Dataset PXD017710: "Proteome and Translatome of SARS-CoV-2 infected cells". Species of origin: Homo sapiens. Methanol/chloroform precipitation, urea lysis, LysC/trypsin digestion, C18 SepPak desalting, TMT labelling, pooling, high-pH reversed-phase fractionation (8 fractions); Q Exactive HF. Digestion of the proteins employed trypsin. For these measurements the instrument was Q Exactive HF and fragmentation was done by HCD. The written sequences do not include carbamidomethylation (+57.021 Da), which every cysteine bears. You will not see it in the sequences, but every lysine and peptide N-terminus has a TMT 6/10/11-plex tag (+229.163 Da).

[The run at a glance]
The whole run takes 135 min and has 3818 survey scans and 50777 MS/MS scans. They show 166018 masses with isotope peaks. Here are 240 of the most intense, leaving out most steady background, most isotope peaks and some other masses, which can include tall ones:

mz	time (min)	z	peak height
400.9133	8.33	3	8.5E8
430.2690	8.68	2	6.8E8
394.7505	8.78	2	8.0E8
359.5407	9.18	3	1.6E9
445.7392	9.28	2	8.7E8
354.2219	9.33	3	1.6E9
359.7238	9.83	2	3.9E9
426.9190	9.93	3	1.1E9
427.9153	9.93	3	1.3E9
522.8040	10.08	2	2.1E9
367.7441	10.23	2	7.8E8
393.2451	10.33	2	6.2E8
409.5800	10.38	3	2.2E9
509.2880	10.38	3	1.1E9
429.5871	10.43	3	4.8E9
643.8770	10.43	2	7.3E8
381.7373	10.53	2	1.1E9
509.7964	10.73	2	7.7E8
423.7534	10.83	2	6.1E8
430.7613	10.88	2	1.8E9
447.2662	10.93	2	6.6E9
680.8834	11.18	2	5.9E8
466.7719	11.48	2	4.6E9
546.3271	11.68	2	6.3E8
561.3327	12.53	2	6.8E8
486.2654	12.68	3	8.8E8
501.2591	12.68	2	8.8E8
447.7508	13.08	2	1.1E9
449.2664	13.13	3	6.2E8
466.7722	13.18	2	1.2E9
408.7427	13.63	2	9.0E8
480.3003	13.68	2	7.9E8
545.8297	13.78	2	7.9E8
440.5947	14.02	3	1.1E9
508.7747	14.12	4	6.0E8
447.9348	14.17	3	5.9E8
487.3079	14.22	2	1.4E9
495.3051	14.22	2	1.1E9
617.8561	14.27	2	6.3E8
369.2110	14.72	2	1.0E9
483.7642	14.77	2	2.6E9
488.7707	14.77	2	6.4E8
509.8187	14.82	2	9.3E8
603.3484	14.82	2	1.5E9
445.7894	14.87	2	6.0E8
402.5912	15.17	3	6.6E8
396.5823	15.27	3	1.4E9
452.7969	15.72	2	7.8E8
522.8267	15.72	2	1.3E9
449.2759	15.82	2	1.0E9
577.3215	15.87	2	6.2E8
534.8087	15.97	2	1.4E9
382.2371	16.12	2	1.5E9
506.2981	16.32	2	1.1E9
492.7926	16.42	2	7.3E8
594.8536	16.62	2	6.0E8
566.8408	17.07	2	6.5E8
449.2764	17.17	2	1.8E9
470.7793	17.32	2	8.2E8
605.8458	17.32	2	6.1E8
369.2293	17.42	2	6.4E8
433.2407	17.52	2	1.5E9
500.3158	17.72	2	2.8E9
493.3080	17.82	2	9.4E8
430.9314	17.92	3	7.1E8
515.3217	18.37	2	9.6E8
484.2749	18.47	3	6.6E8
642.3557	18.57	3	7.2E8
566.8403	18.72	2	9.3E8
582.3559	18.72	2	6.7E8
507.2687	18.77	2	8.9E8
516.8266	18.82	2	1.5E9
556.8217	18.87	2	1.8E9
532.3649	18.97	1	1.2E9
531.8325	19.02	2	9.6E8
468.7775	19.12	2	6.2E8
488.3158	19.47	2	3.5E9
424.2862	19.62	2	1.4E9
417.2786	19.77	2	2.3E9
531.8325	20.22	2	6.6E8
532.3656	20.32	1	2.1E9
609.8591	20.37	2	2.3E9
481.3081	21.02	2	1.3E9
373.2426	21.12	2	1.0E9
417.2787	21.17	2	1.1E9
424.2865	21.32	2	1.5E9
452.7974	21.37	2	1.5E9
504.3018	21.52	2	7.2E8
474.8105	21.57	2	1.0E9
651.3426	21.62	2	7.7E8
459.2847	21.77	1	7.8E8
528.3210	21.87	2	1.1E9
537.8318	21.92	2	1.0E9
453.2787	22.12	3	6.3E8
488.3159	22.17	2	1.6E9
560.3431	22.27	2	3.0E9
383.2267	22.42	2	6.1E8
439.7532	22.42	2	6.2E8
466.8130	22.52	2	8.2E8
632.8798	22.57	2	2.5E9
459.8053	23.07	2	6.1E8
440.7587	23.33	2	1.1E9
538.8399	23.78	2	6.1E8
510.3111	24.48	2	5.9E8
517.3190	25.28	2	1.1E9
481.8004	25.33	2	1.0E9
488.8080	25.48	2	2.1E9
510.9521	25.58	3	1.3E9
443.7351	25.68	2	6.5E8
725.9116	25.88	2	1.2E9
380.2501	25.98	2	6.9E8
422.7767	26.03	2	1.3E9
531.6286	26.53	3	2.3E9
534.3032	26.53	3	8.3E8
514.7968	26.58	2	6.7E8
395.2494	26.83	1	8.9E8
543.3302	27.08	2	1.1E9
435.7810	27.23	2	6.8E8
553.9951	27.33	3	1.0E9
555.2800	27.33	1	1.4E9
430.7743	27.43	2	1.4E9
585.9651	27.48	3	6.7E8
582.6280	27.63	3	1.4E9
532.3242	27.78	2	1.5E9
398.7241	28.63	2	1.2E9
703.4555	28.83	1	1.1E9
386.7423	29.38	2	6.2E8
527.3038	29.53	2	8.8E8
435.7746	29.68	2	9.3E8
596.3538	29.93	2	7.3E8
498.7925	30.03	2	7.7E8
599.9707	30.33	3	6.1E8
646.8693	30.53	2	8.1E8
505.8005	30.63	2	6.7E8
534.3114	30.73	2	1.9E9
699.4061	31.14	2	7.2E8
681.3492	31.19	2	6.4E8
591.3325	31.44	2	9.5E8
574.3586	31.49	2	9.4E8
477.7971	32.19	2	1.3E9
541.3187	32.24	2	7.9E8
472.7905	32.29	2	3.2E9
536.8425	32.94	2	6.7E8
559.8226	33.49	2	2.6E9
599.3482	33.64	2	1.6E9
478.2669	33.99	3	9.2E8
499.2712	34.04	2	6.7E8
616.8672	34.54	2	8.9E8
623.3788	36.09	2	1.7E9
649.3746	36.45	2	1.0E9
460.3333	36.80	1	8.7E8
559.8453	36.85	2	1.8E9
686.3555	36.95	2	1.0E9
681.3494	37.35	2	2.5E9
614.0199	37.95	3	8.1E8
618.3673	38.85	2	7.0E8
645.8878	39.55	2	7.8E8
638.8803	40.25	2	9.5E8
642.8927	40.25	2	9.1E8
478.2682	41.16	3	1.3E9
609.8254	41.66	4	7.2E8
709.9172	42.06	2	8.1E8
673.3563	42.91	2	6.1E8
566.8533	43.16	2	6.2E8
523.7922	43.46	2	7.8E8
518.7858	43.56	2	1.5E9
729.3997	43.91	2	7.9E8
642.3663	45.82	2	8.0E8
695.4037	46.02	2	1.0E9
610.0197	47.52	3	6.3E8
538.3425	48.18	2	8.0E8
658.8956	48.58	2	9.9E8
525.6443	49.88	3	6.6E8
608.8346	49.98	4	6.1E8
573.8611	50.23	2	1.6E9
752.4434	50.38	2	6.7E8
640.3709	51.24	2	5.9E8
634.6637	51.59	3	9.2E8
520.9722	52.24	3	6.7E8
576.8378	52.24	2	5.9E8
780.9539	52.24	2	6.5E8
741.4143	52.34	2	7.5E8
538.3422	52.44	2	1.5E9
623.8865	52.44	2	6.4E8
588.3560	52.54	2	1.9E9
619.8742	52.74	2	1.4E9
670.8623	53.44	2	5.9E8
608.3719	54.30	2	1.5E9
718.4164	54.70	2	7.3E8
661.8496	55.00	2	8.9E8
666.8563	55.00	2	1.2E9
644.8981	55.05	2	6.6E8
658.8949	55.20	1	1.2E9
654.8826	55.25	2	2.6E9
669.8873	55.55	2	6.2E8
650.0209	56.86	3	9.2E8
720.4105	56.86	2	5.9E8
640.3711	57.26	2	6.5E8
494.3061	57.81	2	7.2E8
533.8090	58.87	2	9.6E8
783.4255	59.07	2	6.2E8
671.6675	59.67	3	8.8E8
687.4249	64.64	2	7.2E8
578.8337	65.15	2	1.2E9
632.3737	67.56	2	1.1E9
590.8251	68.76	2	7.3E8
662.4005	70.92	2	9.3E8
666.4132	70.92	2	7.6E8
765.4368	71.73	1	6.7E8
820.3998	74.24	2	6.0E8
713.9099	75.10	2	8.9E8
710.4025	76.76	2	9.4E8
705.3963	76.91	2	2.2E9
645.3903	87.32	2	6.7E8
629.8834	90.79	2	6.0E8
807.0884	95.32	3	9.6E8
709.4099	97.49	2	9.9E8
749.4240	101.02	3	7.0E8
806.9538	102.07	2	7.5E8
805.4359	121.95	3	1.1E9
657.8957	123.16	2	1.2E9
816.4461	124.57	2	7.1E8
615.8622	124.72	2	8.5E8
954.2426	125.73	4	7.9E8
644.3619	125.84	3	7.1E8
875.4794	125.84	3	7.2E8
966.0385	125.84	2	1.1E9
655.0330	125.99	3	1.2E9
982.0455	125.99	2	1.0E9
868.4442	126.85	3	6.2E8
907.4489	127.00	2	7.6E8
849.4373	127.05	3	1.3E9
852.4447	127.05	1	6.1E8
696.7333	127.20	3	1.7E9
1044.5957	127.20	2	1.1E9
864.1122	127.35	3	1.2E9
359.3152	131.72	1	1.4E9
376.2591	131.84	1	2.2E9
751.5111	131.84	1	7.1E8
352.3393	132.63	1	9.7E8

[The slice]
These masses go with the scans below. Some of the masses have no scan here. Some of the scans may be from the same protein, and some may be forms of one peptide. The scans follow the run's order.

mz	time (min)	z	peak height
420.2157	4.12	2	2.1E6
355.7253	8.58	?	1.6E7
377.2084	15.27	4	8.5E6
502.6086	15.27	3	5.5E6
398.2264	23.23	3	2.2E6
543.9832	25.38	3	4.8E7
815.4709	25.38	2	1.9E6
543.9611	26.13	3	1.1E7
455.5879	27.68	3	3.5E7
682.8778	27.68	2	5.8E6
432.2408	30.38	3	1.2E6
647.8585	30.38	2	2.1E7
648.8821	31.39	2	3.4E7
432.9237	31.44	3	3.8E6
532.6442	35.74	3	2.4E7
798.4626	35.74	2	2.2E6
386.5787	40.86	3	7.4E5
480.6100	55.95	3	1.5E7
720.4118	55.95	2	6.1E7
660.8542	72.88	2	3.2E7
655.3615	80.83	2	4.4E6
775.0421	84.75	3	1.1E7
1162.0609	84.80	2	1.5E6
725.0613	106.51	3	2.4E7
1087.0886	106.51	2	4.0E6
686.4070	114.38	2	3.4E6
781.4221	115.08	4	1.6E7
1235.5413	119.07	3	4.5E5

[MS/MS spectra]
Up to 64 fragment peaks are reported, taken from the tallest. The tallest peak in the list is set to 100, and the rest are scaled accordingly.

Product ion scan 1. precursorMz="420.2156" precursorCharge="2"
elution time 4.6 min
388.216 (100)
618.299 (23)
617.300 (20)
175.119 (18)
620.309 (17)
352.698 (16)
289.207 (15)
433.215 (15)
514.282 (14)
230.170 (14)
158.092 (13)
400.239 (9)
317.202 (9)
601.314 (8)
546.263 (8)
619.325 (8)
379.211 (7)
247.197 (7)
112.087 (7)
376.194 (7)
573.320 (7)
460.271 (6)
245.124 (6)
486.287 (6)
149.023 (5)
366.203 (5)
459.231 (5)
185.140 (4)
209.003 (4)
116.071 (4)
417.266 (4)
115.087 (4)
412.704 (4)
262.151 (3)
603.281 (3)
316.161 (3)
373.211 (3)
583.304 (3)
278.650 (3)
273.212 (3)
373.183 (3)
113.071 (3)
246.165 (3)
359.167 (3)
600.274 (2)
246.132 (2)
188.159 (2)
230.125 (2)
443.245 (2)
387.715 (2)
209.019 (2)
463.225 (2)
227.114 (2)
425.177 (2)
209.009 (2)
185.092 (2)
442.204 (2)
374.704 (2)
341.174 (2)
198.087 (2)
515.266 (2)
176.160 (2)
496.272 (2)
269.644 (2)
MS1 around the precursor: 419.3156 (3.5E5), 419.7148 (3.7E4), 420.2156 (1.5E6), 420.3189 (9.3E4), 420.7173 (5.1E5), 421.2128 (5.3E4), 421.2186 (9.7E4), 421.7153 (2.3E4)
Proposed sequence: no peptide assigned

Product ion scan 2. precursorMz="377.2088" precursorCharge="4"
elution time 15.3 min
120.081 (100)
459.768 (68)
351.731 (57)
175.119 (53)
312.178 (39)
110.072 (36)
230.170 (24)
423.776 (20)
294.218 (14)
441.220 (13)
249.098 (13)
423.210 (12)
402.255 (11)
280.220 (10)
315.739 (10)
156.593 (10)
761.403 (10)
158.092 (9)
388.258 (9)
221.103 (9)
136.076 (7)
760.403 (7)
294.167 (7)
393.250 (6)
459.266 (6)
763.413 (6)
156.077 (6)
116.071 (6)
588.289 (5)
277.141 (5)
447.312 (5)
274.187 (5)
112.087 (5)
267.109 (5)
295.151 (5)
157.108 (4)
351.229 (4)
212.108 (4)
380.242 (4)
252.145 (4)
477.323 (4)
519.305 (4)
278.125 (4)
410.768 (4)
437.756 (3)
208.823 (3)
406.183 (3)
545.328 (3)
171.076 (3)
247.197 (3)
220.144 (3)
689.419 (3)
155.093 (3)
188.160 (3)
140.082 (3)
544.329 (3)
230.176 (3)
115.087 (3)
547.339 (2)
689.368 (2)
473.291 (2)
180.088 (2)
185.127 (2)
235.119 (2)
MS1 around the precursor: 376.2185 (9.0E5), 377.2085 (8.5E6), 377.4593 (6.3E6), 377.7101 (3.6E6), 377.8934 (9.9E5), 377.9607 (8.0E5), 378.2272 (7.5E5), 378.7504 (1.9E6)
Proposed sequence: KDTDFEHR [99%]
Source protein: ATP-dependent 6-phosphofructokinase, liver type (PFKL, P17858)
Fragment assignments: 175.119 y1 +R; 312.178 y2 +H; 156.593 y2^2; 441.220 y3 +E; 588.289 y4 +F; 294.218 b1^2 +K; 351.731 b2^2 +D; 402.255 b3^2 +T; 459.768 b4^2 +D; 157.108 y1-18; 158.092 y1-17; 294.167 y2-18; 295.151 y2-17; 423.210 y3-18; 212.108 y3-18^2; 393.250 b3-18^2; 249.098 internal EH-18; 267.109 internal EH; 110.072 imm. H; 112.087 imm. R-17; 120.081 imm. F; 230.170 intact tag

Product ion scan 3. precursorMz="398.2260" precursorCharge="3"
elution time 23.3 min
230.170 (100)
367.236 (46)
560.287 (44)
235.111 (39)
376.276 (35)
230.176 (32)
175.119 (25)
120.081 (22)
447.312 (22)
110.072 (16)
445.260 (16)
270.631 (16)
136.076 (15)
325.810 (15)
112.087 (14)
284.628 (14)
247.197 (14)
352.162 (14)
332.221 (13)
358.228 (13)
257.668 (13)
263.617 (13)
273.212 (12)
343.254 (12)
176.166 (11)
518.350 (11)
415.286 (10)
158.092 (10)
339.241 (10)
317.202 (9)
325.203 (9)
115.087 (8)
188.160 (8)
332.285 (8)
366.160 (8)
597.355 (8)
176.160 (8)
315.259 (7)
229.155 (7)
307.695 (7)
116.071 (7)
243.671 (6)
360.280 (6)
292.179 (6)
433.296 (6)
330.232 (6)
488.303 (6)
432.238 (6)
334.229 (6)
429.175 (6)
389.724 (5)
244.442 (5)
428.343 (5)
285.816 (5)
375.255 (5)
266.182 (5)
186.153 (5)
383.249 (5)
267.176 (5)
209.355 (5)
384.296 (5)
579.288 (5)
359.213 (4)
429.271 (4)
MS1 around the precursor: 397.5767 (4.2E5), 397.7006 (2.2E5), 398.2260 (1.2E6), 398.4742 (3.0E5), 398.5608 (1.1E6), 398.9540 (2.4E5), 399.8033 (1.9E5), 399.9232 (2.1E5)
Proposed sequence: LRDFQER [90%]
Source protein: Rho guanine nucleotide exchange factor 18 (ARHGEF18, Q6ZSZ5)
Fragment assignments: 175.119 y1 +R; 579.288 y4 +FQE; 343.254 b1 +L; 307.695 b3^2 +RD; 445.260 b5^2 +FQ; 158.092 y1-17; 597.355 b3-17; 315.259 a1; 112.087 imm. R-17; 120.081 imm. F; 230.170 intact tag

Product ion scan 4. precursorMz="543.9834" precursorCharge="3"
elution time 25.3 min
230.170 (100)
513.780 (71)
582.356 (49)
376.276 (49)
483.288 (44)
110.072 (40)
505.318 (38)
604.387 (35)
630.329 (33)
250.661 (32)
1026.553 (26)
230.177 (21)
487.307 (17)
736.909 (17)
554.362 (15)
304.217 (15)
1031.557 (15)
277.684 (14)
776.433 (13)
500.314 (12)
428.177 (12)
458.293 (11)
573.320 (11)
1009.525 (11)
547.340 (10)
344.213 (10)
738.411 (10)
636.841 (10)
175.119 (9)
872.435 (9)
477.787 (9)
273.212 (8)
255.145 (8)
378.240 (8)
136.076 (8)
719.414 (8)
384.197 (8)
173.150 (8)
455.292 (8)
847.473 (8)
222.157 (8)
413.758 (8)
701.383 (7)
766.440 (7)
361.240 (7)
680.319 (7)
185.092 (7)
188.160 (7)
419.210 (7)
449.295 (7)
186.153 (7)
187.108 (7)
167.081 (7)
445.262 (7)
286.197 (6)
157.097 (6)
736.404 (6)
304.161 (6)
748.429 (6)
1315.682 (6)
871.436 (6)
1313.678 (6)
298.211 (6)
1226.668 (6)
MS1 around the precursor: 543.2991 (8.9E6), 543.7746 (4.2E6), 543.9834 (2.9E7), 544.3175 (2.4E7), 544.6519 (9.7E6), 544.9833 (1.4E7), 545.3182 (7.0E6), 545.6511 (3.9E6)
Proposed sequence: NRVPSAGDVEK [99%]
Source protein: Mitochondrial import receptor subunit TOM34 (TOMM34, Q15785)
Fragment assignments: 376.276 y1 +K; 505.318 y2 +E; 604.387 y3 +V; 719.414 y4 +D; 776.433 y5 +G; 847.473 y6 +A; 1031.557 y8 +PS; 344.213 b1 +N; 500.314 b2 +R; 250.661 b2^2; 1026.553 b8; 513.780 b8^2; 487.307 y2-18; 483.288 b2-17; 582.356 b3-17; 766.440 b5-17; 1009.525 b8-17; 157.097 internal PS-28; 167.081 internal PS-18; 185.092 internal PS; 428.177 internal PSAGD; 230.170 intact tag

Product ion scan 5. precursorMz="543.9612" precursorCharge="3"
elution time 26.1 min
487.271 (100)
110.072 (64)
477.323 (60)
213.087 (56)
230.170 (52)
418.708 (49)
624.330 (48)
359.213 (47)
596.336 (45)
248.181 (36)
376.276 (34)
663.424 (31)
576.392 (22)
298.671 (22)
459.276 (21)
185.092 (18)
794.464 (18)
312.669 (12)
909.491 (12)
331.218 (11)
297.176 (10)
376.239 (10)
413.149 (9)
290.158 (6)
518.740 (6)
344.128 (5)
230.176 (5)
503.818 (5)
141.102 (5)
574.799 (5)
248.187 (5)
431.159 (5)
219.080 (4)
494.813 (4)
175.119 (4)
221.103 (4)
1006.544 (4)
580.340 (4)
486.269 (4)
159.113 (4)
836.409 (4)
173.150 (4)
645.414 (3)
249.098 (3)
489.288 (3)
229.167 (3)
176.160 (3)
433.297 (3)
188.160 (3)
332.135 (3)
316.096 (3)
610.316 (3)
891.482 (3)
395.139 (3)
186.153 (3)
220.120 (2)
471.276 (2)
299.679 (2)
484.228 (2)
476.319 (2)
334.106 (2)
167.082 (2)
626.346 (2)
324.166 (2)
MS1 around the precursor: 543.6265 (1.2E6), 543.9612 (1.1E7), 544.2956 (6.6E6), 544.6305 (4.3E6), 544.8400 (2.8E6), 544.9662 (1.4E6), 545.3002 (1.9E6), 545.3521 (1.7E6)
Proposed sequence: EQHPDMSVTK [99%]
Source protein: Protein 4.1 (EPB41, P11171) (or a close relative)
Fragment assignments: 376.276 y1 +K; 477.323 y2 +T; 576.392 y3 +V; 663.424 y4 +S; 794.464 y5 +M; 909.491 y6 +D; 1006.544 y7 +P; 359.213 b1 +E; 487.271 b2 +Q; 624.330 b3 +H; 312.669 b3^2; 836.409 b5 +PD; 418.708 b5^2; 484.228 b6^2 +M; 645.414 y4-18; 891.482 y6-18; 518.740 b7-18^2; 331.218 a1; 459.276 a2; 596.336 a3; 185.092 internal PD-28; 213.087 internal PD; 219.080 internal MS; 316.096 internal DMS-18; 334.106 internal DMS; 344.128 internal PDM; 431.159 internal PDMS; 110.072 imm. H; 230.170 intact tag

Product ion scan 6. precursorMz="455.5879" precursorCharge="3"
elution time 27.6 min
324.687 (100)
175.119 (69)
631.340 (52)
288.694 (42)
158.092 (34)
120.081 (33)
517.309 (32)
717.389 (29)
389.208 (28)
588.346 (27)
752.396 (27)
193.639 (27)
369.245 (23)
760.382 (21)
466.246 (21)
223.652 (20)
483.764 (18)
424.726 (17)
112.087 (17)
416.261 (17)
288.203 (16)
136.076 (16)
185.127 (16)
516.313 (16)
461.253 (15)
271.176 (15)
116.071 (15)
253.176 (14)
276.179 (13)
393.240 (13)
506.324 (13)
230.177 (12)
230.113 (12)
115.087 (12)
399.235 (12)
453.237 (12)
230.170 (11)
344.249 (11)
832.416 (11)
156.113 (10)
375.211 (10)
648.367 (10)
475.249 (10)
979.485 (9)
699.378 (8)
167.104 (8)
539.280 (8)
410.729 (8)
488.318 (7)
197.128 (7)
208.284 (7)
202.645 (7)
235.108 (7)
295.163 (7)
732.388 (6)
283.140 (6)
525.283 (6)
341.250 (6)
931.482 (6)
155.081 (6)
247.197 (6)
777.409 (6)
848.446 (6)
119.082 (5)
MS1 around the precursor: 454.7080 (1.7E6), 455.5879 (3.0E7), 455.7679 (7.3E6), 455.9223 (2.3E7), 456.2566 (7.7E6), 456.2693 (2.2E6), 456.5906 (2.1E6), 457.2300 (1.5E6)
Proposed sequence: RFDEATQLR [99%]
Source protein: ATP-dependent 6-phosphofructokinase, liver type (PFKL, P17858)
Fragment assignments: 175.119 y1 +R; 288.203 y2 +L; 416.261 y3 +Q; 517.309 y4 +T; 588.346 y5 +A; 717.389 y6 +E; 832.416 y7 +D; 979.485 y8 +F; 193.639 b1^2 +R; 648.367 b3 +FD; 324.687 b3^2; 777.409 b4 +E; 389.208 b4^2; 848.446 b5 +A; 424.726 b5^2; 475.249 b6^2 +T; 539.280 b7^2 +Q; 158.092 y1-17; 271.176 y2-17; 399.235 y3-17; 699.378 y6-18; 516.313 b2-17; 631.340 b3-17; 760.382 b4-17; 931.482 b6-18; 466.246 b6-18^2; 230.113 internal TQ; 112.087 imm. R-17; 120.081 imm. F; 230.170 intact tag

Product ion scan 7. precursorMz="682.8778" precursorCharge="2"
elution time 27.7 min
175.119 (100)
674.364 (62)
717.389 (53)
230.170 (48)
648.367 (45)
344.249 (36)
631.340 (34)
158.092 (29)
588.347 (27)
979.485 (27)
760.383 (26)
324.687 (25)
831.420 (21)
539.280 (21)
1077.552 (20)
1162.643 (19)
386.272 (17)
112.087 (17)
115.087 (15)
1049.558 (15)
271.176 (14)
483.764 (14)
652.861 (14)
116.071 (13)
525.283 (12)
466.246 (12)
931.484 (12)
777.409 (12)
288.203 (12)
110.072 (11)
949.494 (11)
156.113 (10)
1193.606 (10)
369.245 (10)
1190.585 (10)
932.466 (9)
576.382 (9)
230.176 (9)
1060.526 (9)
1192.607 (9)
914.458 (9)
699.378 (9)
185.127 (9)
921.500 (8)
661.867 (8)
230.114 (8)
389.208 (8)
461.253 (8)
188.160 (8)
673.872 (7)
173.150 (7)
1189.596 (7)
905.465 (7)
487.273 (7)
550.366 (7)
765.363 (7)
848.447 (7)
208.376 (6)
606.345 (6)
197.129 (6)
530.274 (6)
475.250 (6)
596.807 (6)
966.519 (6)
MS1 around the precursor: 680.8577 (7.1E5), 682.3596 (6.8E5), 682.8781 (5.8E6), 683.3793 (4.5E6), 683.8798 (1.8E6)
The same neutral mass as scan 6, in a different charge state and at about the same time. The peaks in common include that scan's b5, b6^2, b7^2, y1, y2, y5, y6 and y8.
Proposed sequence: RFDEATQLR [99%]
Source protein: ATP-dependent 6-phosphofructokinase, liver type (PFKL, P17858)
Fragment assignments: 175.119 y1 +R; 288.203 y2 +L; 588.347 y5 +ATQ; 717.389 y6 +E; 979.485 y8 +FD; 386.272 b1 +R; 648.367 b3 +FD; 777.409 b4 +E; 389.208 b4^2; 848.447 b5 +A; 949.494 b6 +T; 475.250 b6^2; 1077.552 b7 +Q; 539.280 b7^2; 158.092 y1-17; 271.176 y2-17; 699.378 y6-18; 631.340 b3-17; 760.383 b4-17; 831.420 b5-17; 931.484 b6-18; 932.466 b6-17; 466.246 b6-18^2; 1060.526 b7-17; 530.274 b7-18^2; 921.500 a6; 1049.558 a7; 673.872 precursor-18^2; 674.364 precursor-17^2; 230.114 internal TQ; 112.087 imm. R-17; 230.170 intact tag

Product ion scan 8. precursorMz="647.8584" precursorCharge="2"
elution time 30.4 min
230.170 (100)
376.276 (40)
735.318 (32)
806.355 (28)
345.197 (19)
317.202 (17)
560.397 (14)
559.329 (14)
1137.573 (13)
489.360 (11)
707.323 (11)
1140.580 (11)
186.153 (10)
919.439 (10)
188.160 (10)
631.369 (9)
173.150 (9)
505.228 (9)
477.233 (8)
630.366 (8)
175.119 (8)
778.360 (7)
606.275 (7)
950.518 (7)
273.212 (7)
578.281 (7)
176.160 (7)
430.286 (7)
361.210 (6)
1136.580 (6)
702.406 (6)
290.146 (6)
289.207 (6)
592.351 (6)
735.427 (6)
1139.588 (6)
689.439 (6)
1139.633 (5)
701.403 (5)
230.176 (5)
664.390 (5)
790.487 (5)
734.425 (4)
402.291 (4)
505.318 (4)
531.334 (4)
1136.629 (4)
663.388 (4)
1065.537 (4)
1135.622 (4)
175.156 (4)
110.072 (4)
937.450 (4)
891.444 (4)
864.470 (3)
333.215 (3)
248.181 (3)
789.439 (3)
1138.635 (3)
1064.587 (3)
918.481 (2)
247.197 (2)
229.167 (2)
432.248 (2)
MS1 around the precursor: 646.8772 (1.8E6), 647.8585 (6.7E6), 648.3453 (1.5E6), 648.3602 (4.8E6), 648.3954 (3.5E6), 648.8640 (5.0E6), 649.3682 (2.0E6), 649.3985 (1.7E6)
Proposed sequence: DCTEALK [99%]
Source protein: Mitochondrial import receptor subunit TOM34 (TOMM34, Q15785)
Fragment assignments: 376.276 y1 +K; 489.360 y2 +L; 560.397 y3 +A; 689.439 y4 +E; 790.487 y5 +T; 950.518 y6 +C; 345.197 b1 +D; 505.228 b2 +C; 606.275 b3 +T; 735.318 b4 +E; 806.355 b5 +A; 919.439 b6 +L; 317.202 a1; 477.233 a2; 578.281 a3; 707.323 a4; 778.360 a5; 891.444 a6; 230.170 intact tag

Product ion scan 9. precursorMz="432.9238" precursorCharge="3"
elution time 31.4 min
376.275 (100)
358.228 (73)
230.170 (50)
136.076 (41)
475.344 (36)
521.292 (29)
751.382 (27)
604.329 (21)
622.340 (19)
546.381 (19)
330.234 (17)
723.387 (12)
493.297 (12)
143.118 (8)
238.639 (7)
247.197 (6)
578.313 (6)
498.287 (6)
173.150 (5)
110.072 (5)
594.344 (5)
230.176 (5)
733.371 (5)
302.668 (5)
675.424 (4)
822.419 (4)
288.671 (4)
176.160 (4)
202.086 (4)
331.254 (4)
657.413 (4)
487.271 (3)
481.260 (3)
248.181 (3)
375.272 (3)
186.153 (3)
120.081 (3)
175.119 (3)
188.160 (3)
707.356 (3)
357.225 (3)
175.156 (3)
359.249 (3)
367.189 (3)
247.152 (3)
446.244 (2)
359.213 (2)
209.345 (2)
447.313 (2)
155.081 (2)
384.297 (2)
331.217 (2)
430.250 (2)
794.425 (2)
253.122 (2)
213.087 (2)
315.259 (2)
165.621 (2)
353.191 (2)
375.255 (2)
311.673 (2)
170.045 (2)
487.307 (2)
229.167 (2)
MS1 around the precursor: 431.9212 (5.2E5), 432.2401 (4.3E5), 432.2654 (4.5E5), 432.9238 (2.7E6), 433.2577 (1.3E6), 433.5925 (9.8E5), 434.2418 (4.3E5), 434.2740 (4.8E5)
Proposed sequence: QYTEAVK [99%]
Source protein: Mitochondrial import receptor subunit TOM34 (TOMM34, Q15785)
Fragment assignments: 376.275 y1 +K; 475.344 y2 +V; 546.381 y3 +A; 675.424 y4 +E; 358.228 b1 +Q; 521.292 b2 +Y; 622.340 b3 +T; 751.382 b4 +E; 822.419 b5 +A; 359.249 y1-17; 657.413 y4-18; 604.329 b3-18; 733.371 b4-18; 330.234 a1; 493.297 a2; 594.344 a3; 723.387 a4; 794.425 a5; 136.076 imm. Y; 230.170 intact tag

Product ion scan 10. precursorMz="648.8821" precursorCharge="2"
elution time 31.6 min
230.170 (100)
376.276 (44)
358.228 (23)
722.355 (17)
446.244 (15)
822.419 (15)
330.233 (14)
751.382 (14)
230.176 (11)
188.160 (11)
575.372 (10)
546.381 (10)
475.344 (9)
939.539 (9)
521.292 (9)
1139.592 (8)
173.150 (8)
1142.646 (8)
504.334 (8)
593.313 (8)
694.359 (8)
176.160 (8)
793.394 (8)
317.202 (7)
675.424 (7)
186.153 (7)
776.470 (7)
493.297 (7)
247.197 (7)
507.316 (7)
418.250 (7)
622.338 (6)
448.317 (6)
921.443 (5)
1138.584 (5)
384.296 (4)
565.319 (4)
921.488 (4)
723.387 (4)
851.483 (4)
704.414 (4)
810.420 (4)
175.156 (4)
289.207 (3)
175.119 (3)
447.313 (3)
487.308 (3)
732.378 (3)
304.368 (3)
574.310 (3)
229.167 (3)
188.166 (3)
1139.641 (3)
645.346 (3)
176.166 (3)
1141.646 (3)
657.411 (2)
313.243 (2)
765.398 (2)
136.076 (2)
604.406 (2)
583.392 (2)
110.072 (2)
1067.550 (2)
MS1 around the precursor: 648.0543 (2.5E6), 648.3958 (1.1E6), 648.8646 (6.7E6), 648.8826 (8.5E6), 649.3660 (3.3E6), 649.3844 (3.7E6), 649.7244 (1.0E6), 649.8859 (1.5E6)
Same neutral mass as scan 9, at another charge and at about the same time. Recurring here: scan 9's b2, b3, b4, b5, y1, y2, y3 and y4.
Proposed sequence: QYTEAVK [99%]
Source protein: Mitochondrial import receptor subunit TOM34 (TOMM34, Q15785)
Fragment assignments: 376.276 y1 +K; 475.344 y2 +V; 546.381 y3 +A; 675.424 y4 +E; 776.470 y5 +T; 939.539 y6 +Y; 358.228 b1 +Q; 521.292 b2 +Y; 622.338 b3 +T; 751.382 b4 +E; 822.419 b5 +A; 921.488 b6 +V; 657.411 y4-18; 330.233 a1; 493.297 a2; 723.387 a4; 136.076 imm. Y; 230.170 intact tag

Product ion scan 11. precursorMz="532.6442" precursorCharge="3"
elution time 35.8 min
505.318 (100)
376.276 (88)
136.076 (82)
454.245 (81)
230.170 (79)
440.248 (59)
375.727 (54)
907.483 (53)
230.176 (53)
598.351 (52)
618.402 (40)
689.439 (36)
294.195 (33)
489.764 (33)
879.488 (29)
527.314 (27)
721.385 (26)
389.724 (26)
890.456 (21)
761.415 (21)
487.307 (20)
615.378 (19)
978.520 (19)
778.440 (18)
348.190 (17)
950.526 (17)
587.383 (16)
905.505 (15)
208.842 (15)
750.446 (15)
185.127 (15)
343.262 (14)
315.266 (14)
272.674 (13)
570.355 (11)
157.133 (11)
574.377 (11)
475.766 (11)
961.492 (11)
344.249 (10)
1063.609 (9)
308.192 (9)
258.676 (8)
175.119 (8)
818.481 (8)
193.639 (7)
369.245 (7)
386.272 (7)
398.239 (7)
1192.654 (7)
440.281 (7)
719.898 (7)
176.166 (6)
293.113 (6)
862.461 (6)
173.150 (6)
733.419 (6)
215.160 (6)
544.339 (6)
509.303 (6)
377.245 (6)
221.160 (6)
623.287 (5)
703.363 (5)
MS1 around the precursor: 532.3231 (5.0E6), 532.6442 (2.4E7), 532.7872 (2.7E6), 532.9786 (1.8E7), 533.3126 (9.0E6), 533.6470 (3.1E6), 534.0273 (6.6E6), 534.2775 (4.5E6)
Proposed sequence: RASAYEALEK [99%]
Source protein: Mitochondrial import receptor subunit TOM34 (TOMM34, Q15785)
Fragment assignments: 376.276 y1 +K; 505.318 y2 +E; 618.402 y3 +L; 689.439 y4 +A; 818.481 y5 +E; 386.272 b1 +R; 193.639 b1^2; 544.339 b3 +AS; 272.674 b3^2; 615.378 b4 +A; 308.192 b4^2; 778.440 b5 +Y; 389.724 b5^2; 907.483 b6 +E; 454.245 b6^2; 978.520 b7 +A; 489.764 b7^2; 487.307 y2-18; 440.281 b2-17; 527.314 b3-17; 598.351 b4-17; 761.415 b5-17; 890.456 b6-17; 961.492 b7-17; 587.383 a4; 750.446 a5; 879.488 a6; 950.526 a7; 157.133 internal AL-28; 185.127 internal AL; 293.113 internal YE; 136.076 imm. Y; 230.170 intact tag

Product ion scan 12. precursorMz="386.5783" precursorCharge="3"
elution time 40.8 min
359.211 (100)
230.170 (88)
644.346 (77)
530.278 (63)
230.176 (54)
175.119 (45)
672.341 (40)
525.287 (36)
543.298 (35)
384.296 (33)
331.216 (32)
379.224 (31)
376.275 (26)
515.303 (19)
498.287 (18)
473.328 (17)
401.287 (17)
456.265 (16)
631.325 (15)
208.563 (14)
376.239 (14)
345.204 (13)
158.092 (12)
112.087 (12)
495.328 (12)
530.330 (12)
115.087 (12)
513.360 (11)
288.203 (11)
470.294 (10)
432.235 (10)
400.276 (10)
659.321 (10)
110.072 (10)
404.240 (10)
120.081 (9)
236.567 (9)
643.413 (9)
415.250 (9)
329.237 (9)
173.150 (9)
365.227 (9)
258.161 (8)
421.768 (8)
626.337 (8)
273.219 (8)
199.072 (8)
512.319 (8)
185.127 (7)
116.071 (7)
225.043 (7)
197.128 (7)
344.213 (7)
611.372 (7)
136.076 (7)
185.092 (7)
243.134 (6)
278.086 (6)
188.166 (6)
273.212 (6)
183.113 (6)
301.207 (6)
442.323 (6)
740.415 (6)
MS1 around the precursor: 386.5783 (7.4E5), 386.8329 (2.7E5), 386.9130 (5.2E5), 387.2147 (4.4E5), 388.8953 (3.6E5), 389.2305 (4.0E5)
Proposed sequence: ERLELLR [65%] or REIELLR [30%]
Source protein: Rho guanine nucleotide exchange factor 18 (ARHGEF18, Q6ZSZ5) (or a close relative), if the peptide is right
Fragment assignments for the first candidate: 175.119 y1 +R; 288.203 y2 +L; 401.287 y3 +L; 530.330 y4 +E; 643.413 y5 +L; 359.211 b1 +E; 258.161 b2^2 +R; 379.224 b4^2 +LE; 158.092 y1-17; 512.319 y4-18; 498.287 b2-17; 611.372 b3-17; 740.415 b4-17; 331.216 a1; 112.087 imm. R-17; 230.170 intact tag

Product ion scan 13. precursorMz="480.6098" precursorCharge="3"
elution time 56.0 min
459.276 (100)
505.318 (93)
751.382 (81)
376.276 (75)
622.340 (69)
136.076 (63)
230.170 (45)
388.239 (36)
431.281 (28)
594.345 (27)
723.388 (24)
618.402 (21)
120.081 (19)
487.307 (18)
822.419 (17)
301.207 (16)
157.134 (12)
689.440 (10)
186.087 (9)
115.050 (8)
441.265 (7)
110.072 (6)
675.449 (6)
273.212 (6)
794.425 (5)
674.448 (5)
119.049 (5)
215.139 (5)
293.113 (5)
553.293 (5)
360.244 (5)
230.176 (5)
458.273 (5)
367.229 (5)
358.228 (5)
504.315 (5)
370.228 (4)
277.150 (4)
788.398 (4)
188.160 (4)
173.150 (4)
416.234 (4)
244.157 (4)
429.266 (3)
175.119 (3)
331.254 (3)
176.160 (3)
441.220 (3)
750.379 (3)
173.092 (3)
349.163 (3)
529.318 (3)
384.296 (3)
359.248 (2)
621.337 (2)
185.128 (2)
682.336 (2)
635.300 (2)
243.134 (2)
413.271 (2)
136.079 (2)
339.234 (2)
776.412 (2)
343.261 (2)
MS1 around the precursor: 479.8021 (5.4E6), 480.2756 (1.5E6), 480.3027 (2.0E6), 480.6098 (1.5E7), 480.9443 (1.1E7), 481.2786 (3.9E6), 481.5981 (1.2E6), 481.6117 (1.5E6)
Against scan 11, this peptide measures about 156.10 Da lighter. The peaks in common include scan 11's y1, y2, y3 and y4. Moved by the same mass: scan 11's b3 to 388.239 (b2 here), b4 to 459.276 (b3 here), b5 to 622.340 (b4 here), b6 to 751.382 (b5 here), b7 to 822.419 (b6 here).
Proposed sequence: ASAYEALEK [99%]
Source protein: Mitochondrial import receptor subunit TOM34 (TOMM34, Q15785)
Fragment assignments: 376.276 y1 +K; 505.318 y2 +E; 618.402 y3 +L; 689.440 y4 +A; 301.207 b1 +A; 388.239 b2 +S; 459.276 b3 +A; 622.340 b4 +Y; 751.382 b5 +E; 822.419 b6 +A; 359.248 y1-17; 487.307 y2-18; 244.157 y2-18^2; 370.228 b2-18; 441.265 b3-18; 273.212 a1; 360.244 a2; 431.281 a3; 594.345 a4; 723.388 a5; 794.425 a6; 157.134 internal AL-28; 185.128 internal AL; 215.139 internal LE-28; 243.134 internal LE; 293.113 internal YE; 136.076 imm. Y; 230.170 intact tag

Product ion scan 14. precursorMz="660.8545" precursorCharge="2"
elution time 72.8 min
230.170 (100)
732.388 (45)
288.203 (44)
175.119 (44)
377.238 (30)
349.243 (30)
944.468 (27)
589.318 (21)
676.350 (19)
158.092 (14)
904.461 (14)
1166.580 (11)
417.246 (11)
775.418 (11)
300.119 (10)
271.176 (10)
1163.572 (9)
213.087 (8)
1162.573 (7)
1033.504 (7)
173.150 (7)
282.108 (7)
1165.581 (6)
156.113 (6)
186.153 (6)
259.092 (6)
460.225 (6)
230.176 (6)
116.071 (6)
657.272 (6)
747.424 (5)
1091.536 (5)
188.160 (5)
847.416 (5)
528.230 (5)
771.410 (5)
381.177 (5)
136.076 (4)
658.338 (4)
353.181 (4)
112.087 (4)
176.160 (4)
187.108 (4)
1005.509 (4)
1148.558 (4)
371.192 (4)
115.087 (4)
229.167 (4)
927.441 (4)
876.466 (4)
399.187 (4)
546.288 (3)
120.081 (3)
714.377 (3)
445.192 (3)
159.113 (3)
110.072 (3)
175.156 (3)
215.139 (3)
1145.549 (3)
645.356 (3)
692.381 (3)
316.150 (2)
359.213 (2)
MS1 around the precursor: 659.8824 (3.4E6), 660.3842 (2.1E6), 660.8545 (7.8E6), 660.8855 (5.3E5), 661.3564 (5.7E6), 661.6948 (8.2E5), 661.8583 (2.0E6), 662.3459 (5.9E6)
Proposed sequence: FPDSVEELR [99%]
Source protein: Mitochondrial import receptor subunit TOM34 (TOMM34, Q15785)
Fragment assignments: 175.119 y1 +R; 288.203 y2 +L; 417.246 y3 +E; 546.288 y4 +E; 645.356 y5 +V; 732.388 y6 +S; 847.416 y7 +D; 944.468 y8 +P; 377.238 b1 +F; 589.318 b3 +PD; 676.350 b4 +S; 775.418 b5 +V; 904.461 b6 +E; 1033.504 b7 +E; 158.092 y1-17; 271.176 y2-17; 714.377 y6-18; 927.441 y8-17; 658.338 b4-18; 349.243 a1; 747.424 a5; 876.466 a6; 1005.509 a7; 159.113 internal SV-28; 187.108 internal SV; 213.087 internal PD; 259.092 internal EE; 282.108 internal PDS-18; 300.119 internal PDS; 316.150 internal SVE; 399.187 internal PDSV; 445.192 internal SVEE; 528.230 internal PDSVE; 657.272 internal PDSVEE; 112.087 imm. R-17; 120.081 imm. F; 230.170 intact tag

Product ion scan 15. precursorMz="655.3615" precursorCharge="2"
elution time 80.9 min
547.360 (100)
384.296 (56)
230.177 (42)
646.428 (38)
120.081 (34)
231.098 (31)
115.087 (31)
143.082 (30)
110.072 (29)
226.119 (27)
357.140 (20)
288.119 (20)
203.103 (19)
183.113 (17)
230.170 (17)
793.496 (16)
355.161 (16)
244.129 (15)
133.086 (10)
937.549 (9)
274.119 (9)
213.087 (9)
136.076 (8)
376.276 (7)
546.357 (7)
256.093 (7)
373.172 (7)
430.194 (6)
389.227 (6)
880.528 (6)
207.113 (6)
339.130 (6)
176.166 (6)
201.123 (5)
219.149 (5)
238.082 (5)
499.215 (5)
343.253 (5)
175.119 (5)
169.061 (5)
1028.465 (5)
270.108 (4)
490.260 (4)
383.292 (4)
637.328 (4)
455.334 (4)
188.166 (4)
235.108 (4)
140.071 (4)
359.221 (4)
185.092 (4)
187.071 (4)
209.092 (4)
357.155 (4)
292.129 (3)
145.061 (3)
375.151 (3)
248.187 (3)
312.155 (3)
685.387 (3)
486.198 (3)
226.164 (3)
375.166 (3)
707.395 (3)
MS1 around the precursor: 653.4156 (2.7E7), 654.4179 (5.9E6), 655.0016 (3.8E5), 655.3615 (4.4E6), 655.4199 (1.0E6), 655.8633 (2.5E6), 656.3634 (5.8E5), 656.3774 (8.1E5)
Proposed sequence: unidentified

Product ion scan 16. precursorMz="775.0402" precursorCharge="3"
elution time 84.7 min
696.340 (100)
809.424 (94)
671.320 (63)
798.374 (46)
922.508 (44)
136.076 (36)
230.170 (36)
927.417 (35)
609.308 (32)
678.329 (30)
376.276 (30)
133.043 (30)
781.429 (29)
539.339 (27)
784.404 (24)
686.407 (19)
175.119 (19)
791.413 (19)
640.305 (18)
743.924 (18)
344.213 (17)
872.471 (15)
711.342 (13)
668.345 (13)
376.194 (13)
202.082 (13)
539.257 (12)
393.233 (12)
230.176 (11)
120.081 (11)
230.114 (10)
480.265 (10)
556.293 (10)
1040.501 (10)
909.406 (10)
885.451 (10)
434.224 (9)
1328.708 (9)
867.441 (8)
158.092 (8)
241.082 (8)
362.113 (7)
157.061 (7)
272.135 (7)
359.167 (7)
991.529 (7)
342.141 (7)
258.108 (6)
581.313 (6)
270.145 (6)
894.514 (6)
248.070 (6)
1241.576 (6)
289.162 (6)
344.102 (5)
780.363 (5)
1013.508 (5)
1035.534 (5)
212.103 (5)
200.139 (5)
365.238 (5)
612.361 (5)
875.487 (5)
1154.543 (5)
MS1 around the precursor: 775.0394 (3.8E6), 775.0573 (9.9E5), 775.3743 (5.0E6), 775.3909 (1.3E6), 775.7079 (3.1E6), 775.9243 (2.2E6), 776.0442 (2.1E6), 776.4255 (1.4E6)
Proposed sequence: YSESLLCSNLESATYSNR [99%]
Source protein: Mitochondrial import receptor subunit TOM34 (TOMM34, Q15785)
Fragment assignments: 175.119 y1 +R; 289.162 y2 +N; 376.194 y3 +S; 539.257 y4 +Y; 640.305 y5 +T; 711.342 y6 +A; 798.374 y7 +S; 927.417 y8 +E; 1040.501 y9 +L; 1154.543 y10 +N; 1241.576 y11 +S; 393.233 b1 +Y; 480.265 b2 +S; 609.308 b3 +E; 696.340 b4 +S; 809.424 b5 +L; 922.508 b6 +L; 158.092 y1-17; 272.135 y2-17; 359.167 y3-17; 780.363 y7-18; 909.406 y8-18; 678.329 b4-18; 791.413 b5-18; 365.238 a1; 581.313 a3; 668.345 a4; 781.429 a5; 894.514 a6; 202.082 internal SN; 248.070 internal CS; 344.102 internal CSN-18; 362.113 internal CSN; 133.043 imm. C(cam); 136.076 imm. Y; 230.170 intact tag

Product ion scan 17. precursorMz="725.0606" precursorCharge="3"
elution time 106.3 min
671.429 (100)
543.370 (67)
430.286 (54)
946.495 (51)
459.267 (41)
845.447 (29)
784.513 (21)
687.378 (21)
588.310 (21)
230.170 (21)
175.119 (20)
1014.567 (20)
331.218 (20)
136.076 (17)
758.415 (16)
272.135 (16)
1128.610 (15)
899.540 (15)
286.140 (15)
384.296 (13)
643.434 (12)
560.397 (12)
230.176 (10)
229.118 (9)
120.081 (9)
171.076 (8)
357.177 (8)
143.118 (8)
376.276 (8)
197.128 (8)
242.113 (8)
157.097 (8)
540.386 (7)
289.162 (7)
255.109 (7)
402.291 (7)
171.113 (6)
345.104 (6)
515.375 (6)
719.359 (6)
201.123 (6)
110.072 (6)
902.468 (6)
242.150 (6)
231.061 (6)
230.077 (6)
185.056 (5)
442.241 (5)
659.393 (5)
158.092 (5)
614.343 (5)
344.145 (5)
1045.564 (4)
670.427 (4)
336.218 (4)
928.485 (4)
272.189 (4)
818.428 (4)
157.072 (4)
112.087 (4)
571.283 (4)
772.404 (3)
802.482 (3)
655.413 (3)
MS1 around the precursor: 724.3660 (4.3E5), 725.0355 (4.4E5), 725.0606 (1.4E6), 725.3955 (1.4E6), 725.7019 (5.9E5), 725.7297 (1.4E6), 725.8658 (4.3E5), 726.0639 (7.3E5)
Proposed sequence: TVLQIDDNVTSAVEGINR [99%]
Source protein: Mitochondrial import receptor subunit TOM34 (TOMM34, Q15785)
Fragment assignments: 175.119 y1 +R; 289.162 y2 +N; 459.267 y4 +GI; 588.310 y5 +E; 687.378 y6 +V; 758.415 y7 +A; 845.447 y8 +S; 946.495 y9 +T; 1045.564 y10 +V; 331.218 b1 +T; 430.286 b2 +V; 543.370 b3 +L; 671.429 b4 +Q; 784.513 b5 +I; 899.540 b6 +D; 1014.567 b7 +D; 1128.610 b8 +N; 158.092 y1-17; 272.135 y2-17; 442.241 y4-17; 571.283 y5-17; 928.485 y9-18; 402.291 a2; 515.375 a3; 643.434 a4; 143.118 internal AV-28; 171.113 internal AV; 201.123 internal VT; 229.118 internal ID; 230.077 internal DN; 231.061 internal DD; 242.150 internal LQ; 286.140 internal VEG; 344.145 internal IDD; 345.104 internal DDN; 357.177 internal QID; 112.087 imm. R-17; 230.170 intact tag

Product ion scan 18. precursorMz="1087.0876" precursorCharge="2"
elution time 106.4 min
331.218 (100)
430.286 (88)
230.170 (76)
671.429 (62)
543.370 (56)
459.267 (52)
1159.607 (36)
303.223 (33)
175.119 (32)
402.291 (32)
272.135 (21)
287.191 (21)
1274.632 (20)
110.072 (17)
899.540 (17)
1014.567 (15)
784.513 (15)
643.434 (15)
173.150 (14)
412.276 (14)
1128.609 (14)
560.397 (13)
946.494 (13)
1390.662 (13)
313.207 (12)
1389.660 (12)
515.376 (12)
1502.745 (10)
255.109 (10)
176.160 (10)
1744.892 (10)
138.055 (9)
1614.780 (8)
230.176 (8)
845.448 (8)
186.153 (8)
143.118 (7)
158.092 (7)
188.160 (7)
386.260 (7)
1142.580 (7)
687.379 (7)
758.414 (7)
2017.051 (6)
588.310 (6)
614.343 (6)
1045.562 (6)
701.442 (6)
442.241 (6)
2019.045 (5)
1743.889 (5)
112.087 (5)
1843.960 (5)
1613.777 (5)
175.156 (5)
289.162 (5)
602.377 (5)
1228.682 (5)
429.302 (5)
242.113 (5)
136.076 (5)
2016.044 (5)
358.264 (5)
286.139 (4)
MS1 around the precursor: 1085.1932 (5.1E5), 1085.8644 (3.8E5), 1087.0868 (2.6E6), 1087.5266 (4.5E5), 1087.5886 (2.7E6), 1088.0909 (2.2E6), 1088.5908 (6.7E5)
Same neutral mass as scan 17, in a different charge state and at about the same time. Recurring here: scan 17's y2, y4, y5, y6, y7, y8, y9 and y10.
Proposed sequence: TVLQIDDNVTSAVEGINR [99%]
Source protein: Mitochondrial import receptor subunit TOM34 (TOMM34, Q15785)
Fragment assignments: 175.119 y1 +R; 289.162 y2 +N; 459.267 y4 +GI; 588.310 y5 +E; 687.379 y6 +V; 758.414 y7 +A; 845.448 y8 +S; 946.494 y9 +T; 1045.562 y10 +V; 1159.607 y11 +N; 1274.632 y12 +D; 1389.660 y13 +D; 1502.745 y14 +I; 1743.889 y16 +LQ; 331.218 b1 +T; 430.286 b2 +V; 543.370 b3 +L; 671.429 b4 +Q; 784.513 b5 +I; 899.540 b6 +D; 1014.567 b7 +D; 1128.609 b8 +N; 158.092 y1-17; 272.135 y2-17; 442.241 y4-17; 1142.580 y11-17; 1613.777 y15-17; 412.276 b2-18; 303.223 a1; 402.291 a2; 515.376 a3; 643.434 a4; 286.139 internal VEG; 112.087 imm. R-17; 230.170 intact tag; 1390.662 y13 M+1; 1614.780 y15-17 M+1; 1744.892 y16 M+1

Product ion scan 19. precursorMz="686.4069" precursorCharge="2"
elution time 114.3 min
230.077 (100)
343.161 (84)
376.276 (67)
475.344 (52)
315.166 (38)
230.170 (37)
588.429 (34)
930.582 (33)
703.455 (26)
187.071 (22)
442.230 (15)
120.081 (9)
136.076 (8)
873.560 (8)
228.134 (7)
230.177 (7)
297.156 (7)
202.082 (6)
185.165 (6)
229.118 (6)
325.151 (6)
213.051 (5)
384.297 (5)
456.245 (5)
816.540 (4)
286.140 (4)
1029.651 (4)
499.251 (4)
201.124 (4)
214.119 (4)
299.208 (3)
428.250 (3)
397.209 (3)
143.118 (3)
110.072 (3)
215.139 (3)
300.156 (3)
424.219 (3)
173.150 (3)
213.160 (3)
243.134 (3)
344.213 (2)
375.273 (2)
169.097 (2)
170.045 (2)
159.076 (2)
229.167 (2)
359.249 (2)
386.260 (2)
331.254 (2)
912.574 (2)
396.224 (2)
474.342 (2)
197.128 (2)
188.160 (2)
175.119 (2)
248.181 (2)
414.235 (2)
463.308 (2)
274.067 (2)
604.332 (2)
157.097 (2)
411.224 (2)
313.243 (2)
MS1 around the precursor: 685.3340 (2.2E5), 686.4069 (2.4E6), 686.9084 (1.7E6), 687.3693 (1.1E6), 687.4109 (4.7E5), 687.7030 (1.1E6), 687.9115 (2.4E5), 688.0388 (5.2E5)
Proposed sequence: unknown

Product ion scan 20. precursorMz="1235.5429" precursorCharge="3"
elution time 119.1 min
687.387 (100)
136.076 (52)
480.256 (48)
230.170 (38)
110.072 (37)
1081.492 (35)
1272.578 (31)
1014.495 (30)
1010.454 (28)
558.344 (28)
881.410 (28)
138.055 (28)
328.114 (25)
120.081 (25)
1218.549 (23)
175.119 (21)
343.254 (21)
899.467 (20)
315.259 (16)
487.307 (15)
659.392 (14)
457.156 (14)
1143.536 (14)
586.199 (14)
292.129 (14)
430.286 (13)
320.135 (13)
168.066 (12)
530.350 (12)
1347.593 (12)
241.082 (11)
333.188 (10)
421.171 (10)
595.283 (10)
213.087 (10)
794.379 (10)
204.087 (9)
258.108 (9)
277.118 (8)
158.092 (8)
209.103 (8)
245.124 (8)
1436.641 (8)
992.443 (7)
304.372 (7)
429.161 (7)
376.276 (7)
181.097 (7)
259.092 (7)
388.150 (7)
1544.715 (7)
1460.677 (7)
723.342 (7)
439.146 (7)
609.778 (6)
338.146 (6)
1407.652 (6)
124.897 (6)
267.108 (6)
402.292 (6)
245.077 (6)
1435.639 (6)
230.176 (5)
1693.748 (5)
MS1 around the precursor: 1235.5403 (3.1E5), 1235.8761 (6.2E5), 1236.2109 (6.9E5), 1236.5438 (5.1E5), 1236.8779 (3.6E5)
Proposed sequence: LSGAEPDDEEYQEFEEM[+15.9949]LEHAESAQDFASR [99%]
Source protein: Vacuole membrane protein 1 (VMP1, Q96GC9)
Fragment assignments: 175.119 y1 +R; 333.188 y3 +AS; 480.256 y4 +F; 595.283 y5 +D; 723.342 y6 +Q; 794.379 y7 +A; 881.410 y8 +S; 1010.454 y9 +E; 1081.492 y10 +A; 1218.549 y11 +H; 609.778 y11^2; 1347.593 y12 +E; 1460.677 y13 +L; 343.254 b1 +L; 430.286 b2 +S; 487.307 b3 +G; 558.344 b4 +A; 687.387 b5 +E; 899.467 b7 +PD; 1014.495 b8 +D; 1143.536 b9 +E; 1272.578 b10 +E; 1435.639 b11 +Y; 158.092 y1-17; 245.124 y2-17; 992.443 y9-18; 315.259 a1; 402.292 a2; 530.350 a4; 659.392 a5; 1407.652 a11; 209.103 internal HA; 213.087 internal PD; 241.082 internal EE-18; 245.077 internal DE; 258.108 internal QE; 259.092 internal EE; 267.108 internal EH; 277.118 internal EF; 292.129 internal YQ; 320.135 internal EHA-18; 328.114 internal PDD; 338.146 internal EHA; 421.171 internal EYQ; 457.156 internal EPDD; 586.199 internal PDDEE; 110.072 imm. H; 120.081 imm. F; 136.076 imm. Y; 230.170 intact tag; 1436.641 b11 M+1

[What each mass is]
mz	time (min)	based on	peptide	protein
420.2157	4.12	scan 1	unassigned	-
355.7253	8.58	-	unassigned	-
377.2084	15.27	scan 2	KDTDFEHR	PFKL
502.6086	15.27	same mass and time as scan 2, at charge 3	KDTDFEHR	PFKL
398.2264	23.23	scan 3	LRDFQER	ARHGEF18
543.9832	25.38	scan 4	NRVPSAGDVEK	TOMM34
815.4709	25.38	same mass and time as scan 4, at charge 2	NRVPSAGDVEK	TOMM34
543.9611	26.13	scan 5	EQHPDMSVTK	EPB41 (or a close relative)
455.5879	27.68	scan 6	RFDEATQLR	PFKL
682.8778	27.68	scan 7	RFDEATQLR	PFKL
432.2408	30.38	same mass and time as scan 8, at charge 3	DCTEALK	TOMM34
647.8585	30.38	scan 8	DCTEALK	TOMM34
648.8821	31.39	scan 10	QYTEAVK	TOMM34
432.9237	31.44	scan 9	QYTEAVK	TOMM34
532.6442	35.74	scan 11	RASAYEALEK	TOMM34
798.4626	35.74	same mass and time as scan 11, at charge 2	RASAYEALEK	TOMM34
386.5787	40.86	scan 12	ERLELLR (uncertain)	ARHGEF18 (or a close relative), if the peptide is right
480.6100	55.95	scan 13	ASAYEALEK	TOMM34
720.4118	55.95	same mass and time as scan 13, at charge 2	ASAYEALEK	TOMM34
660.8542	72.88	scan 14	FPDSVEELR	TOMM34
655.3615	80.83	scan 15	unassigned	-
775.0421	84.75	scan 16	YSESLLCSNLESATYSNR	TOMM34
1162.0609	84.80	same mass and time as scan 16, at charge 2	YSESLLCSNLESATYSNR	TOMM34
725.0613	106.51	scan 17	TVLQIDDNVTSAVEGINR	TOMM34
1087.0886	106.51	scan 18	TVLQIDDNVTSAVEGINR	TOMM34
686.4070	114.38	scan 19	unassigned	-
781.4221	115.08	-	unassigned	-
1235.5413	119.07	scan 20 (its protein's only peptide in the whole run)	LSGAEPDDEEYQEFEEM[+15.9949]LEHAESAQDFASR	VMP1 (rests on one peptide)

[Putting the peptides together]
- Scans 2, 6 and 7: 2 peptides of ATP-dependent 6-phosphofructokinase, liver type (PFKL, P17858). These scans cover residues 366-374 and 727-734 of its 780 residues.
- Scans 4, 8, 9, 10, 11, 13, 14, 16, 17 and 18: 8 peptides of Mitochondrial import receptor subunit TOM34 (TOMM34, Q15785). These scans cover residues 5-13, 91-100, 110-127, 182-192, 216-233 and 242-255 of its 309 residues.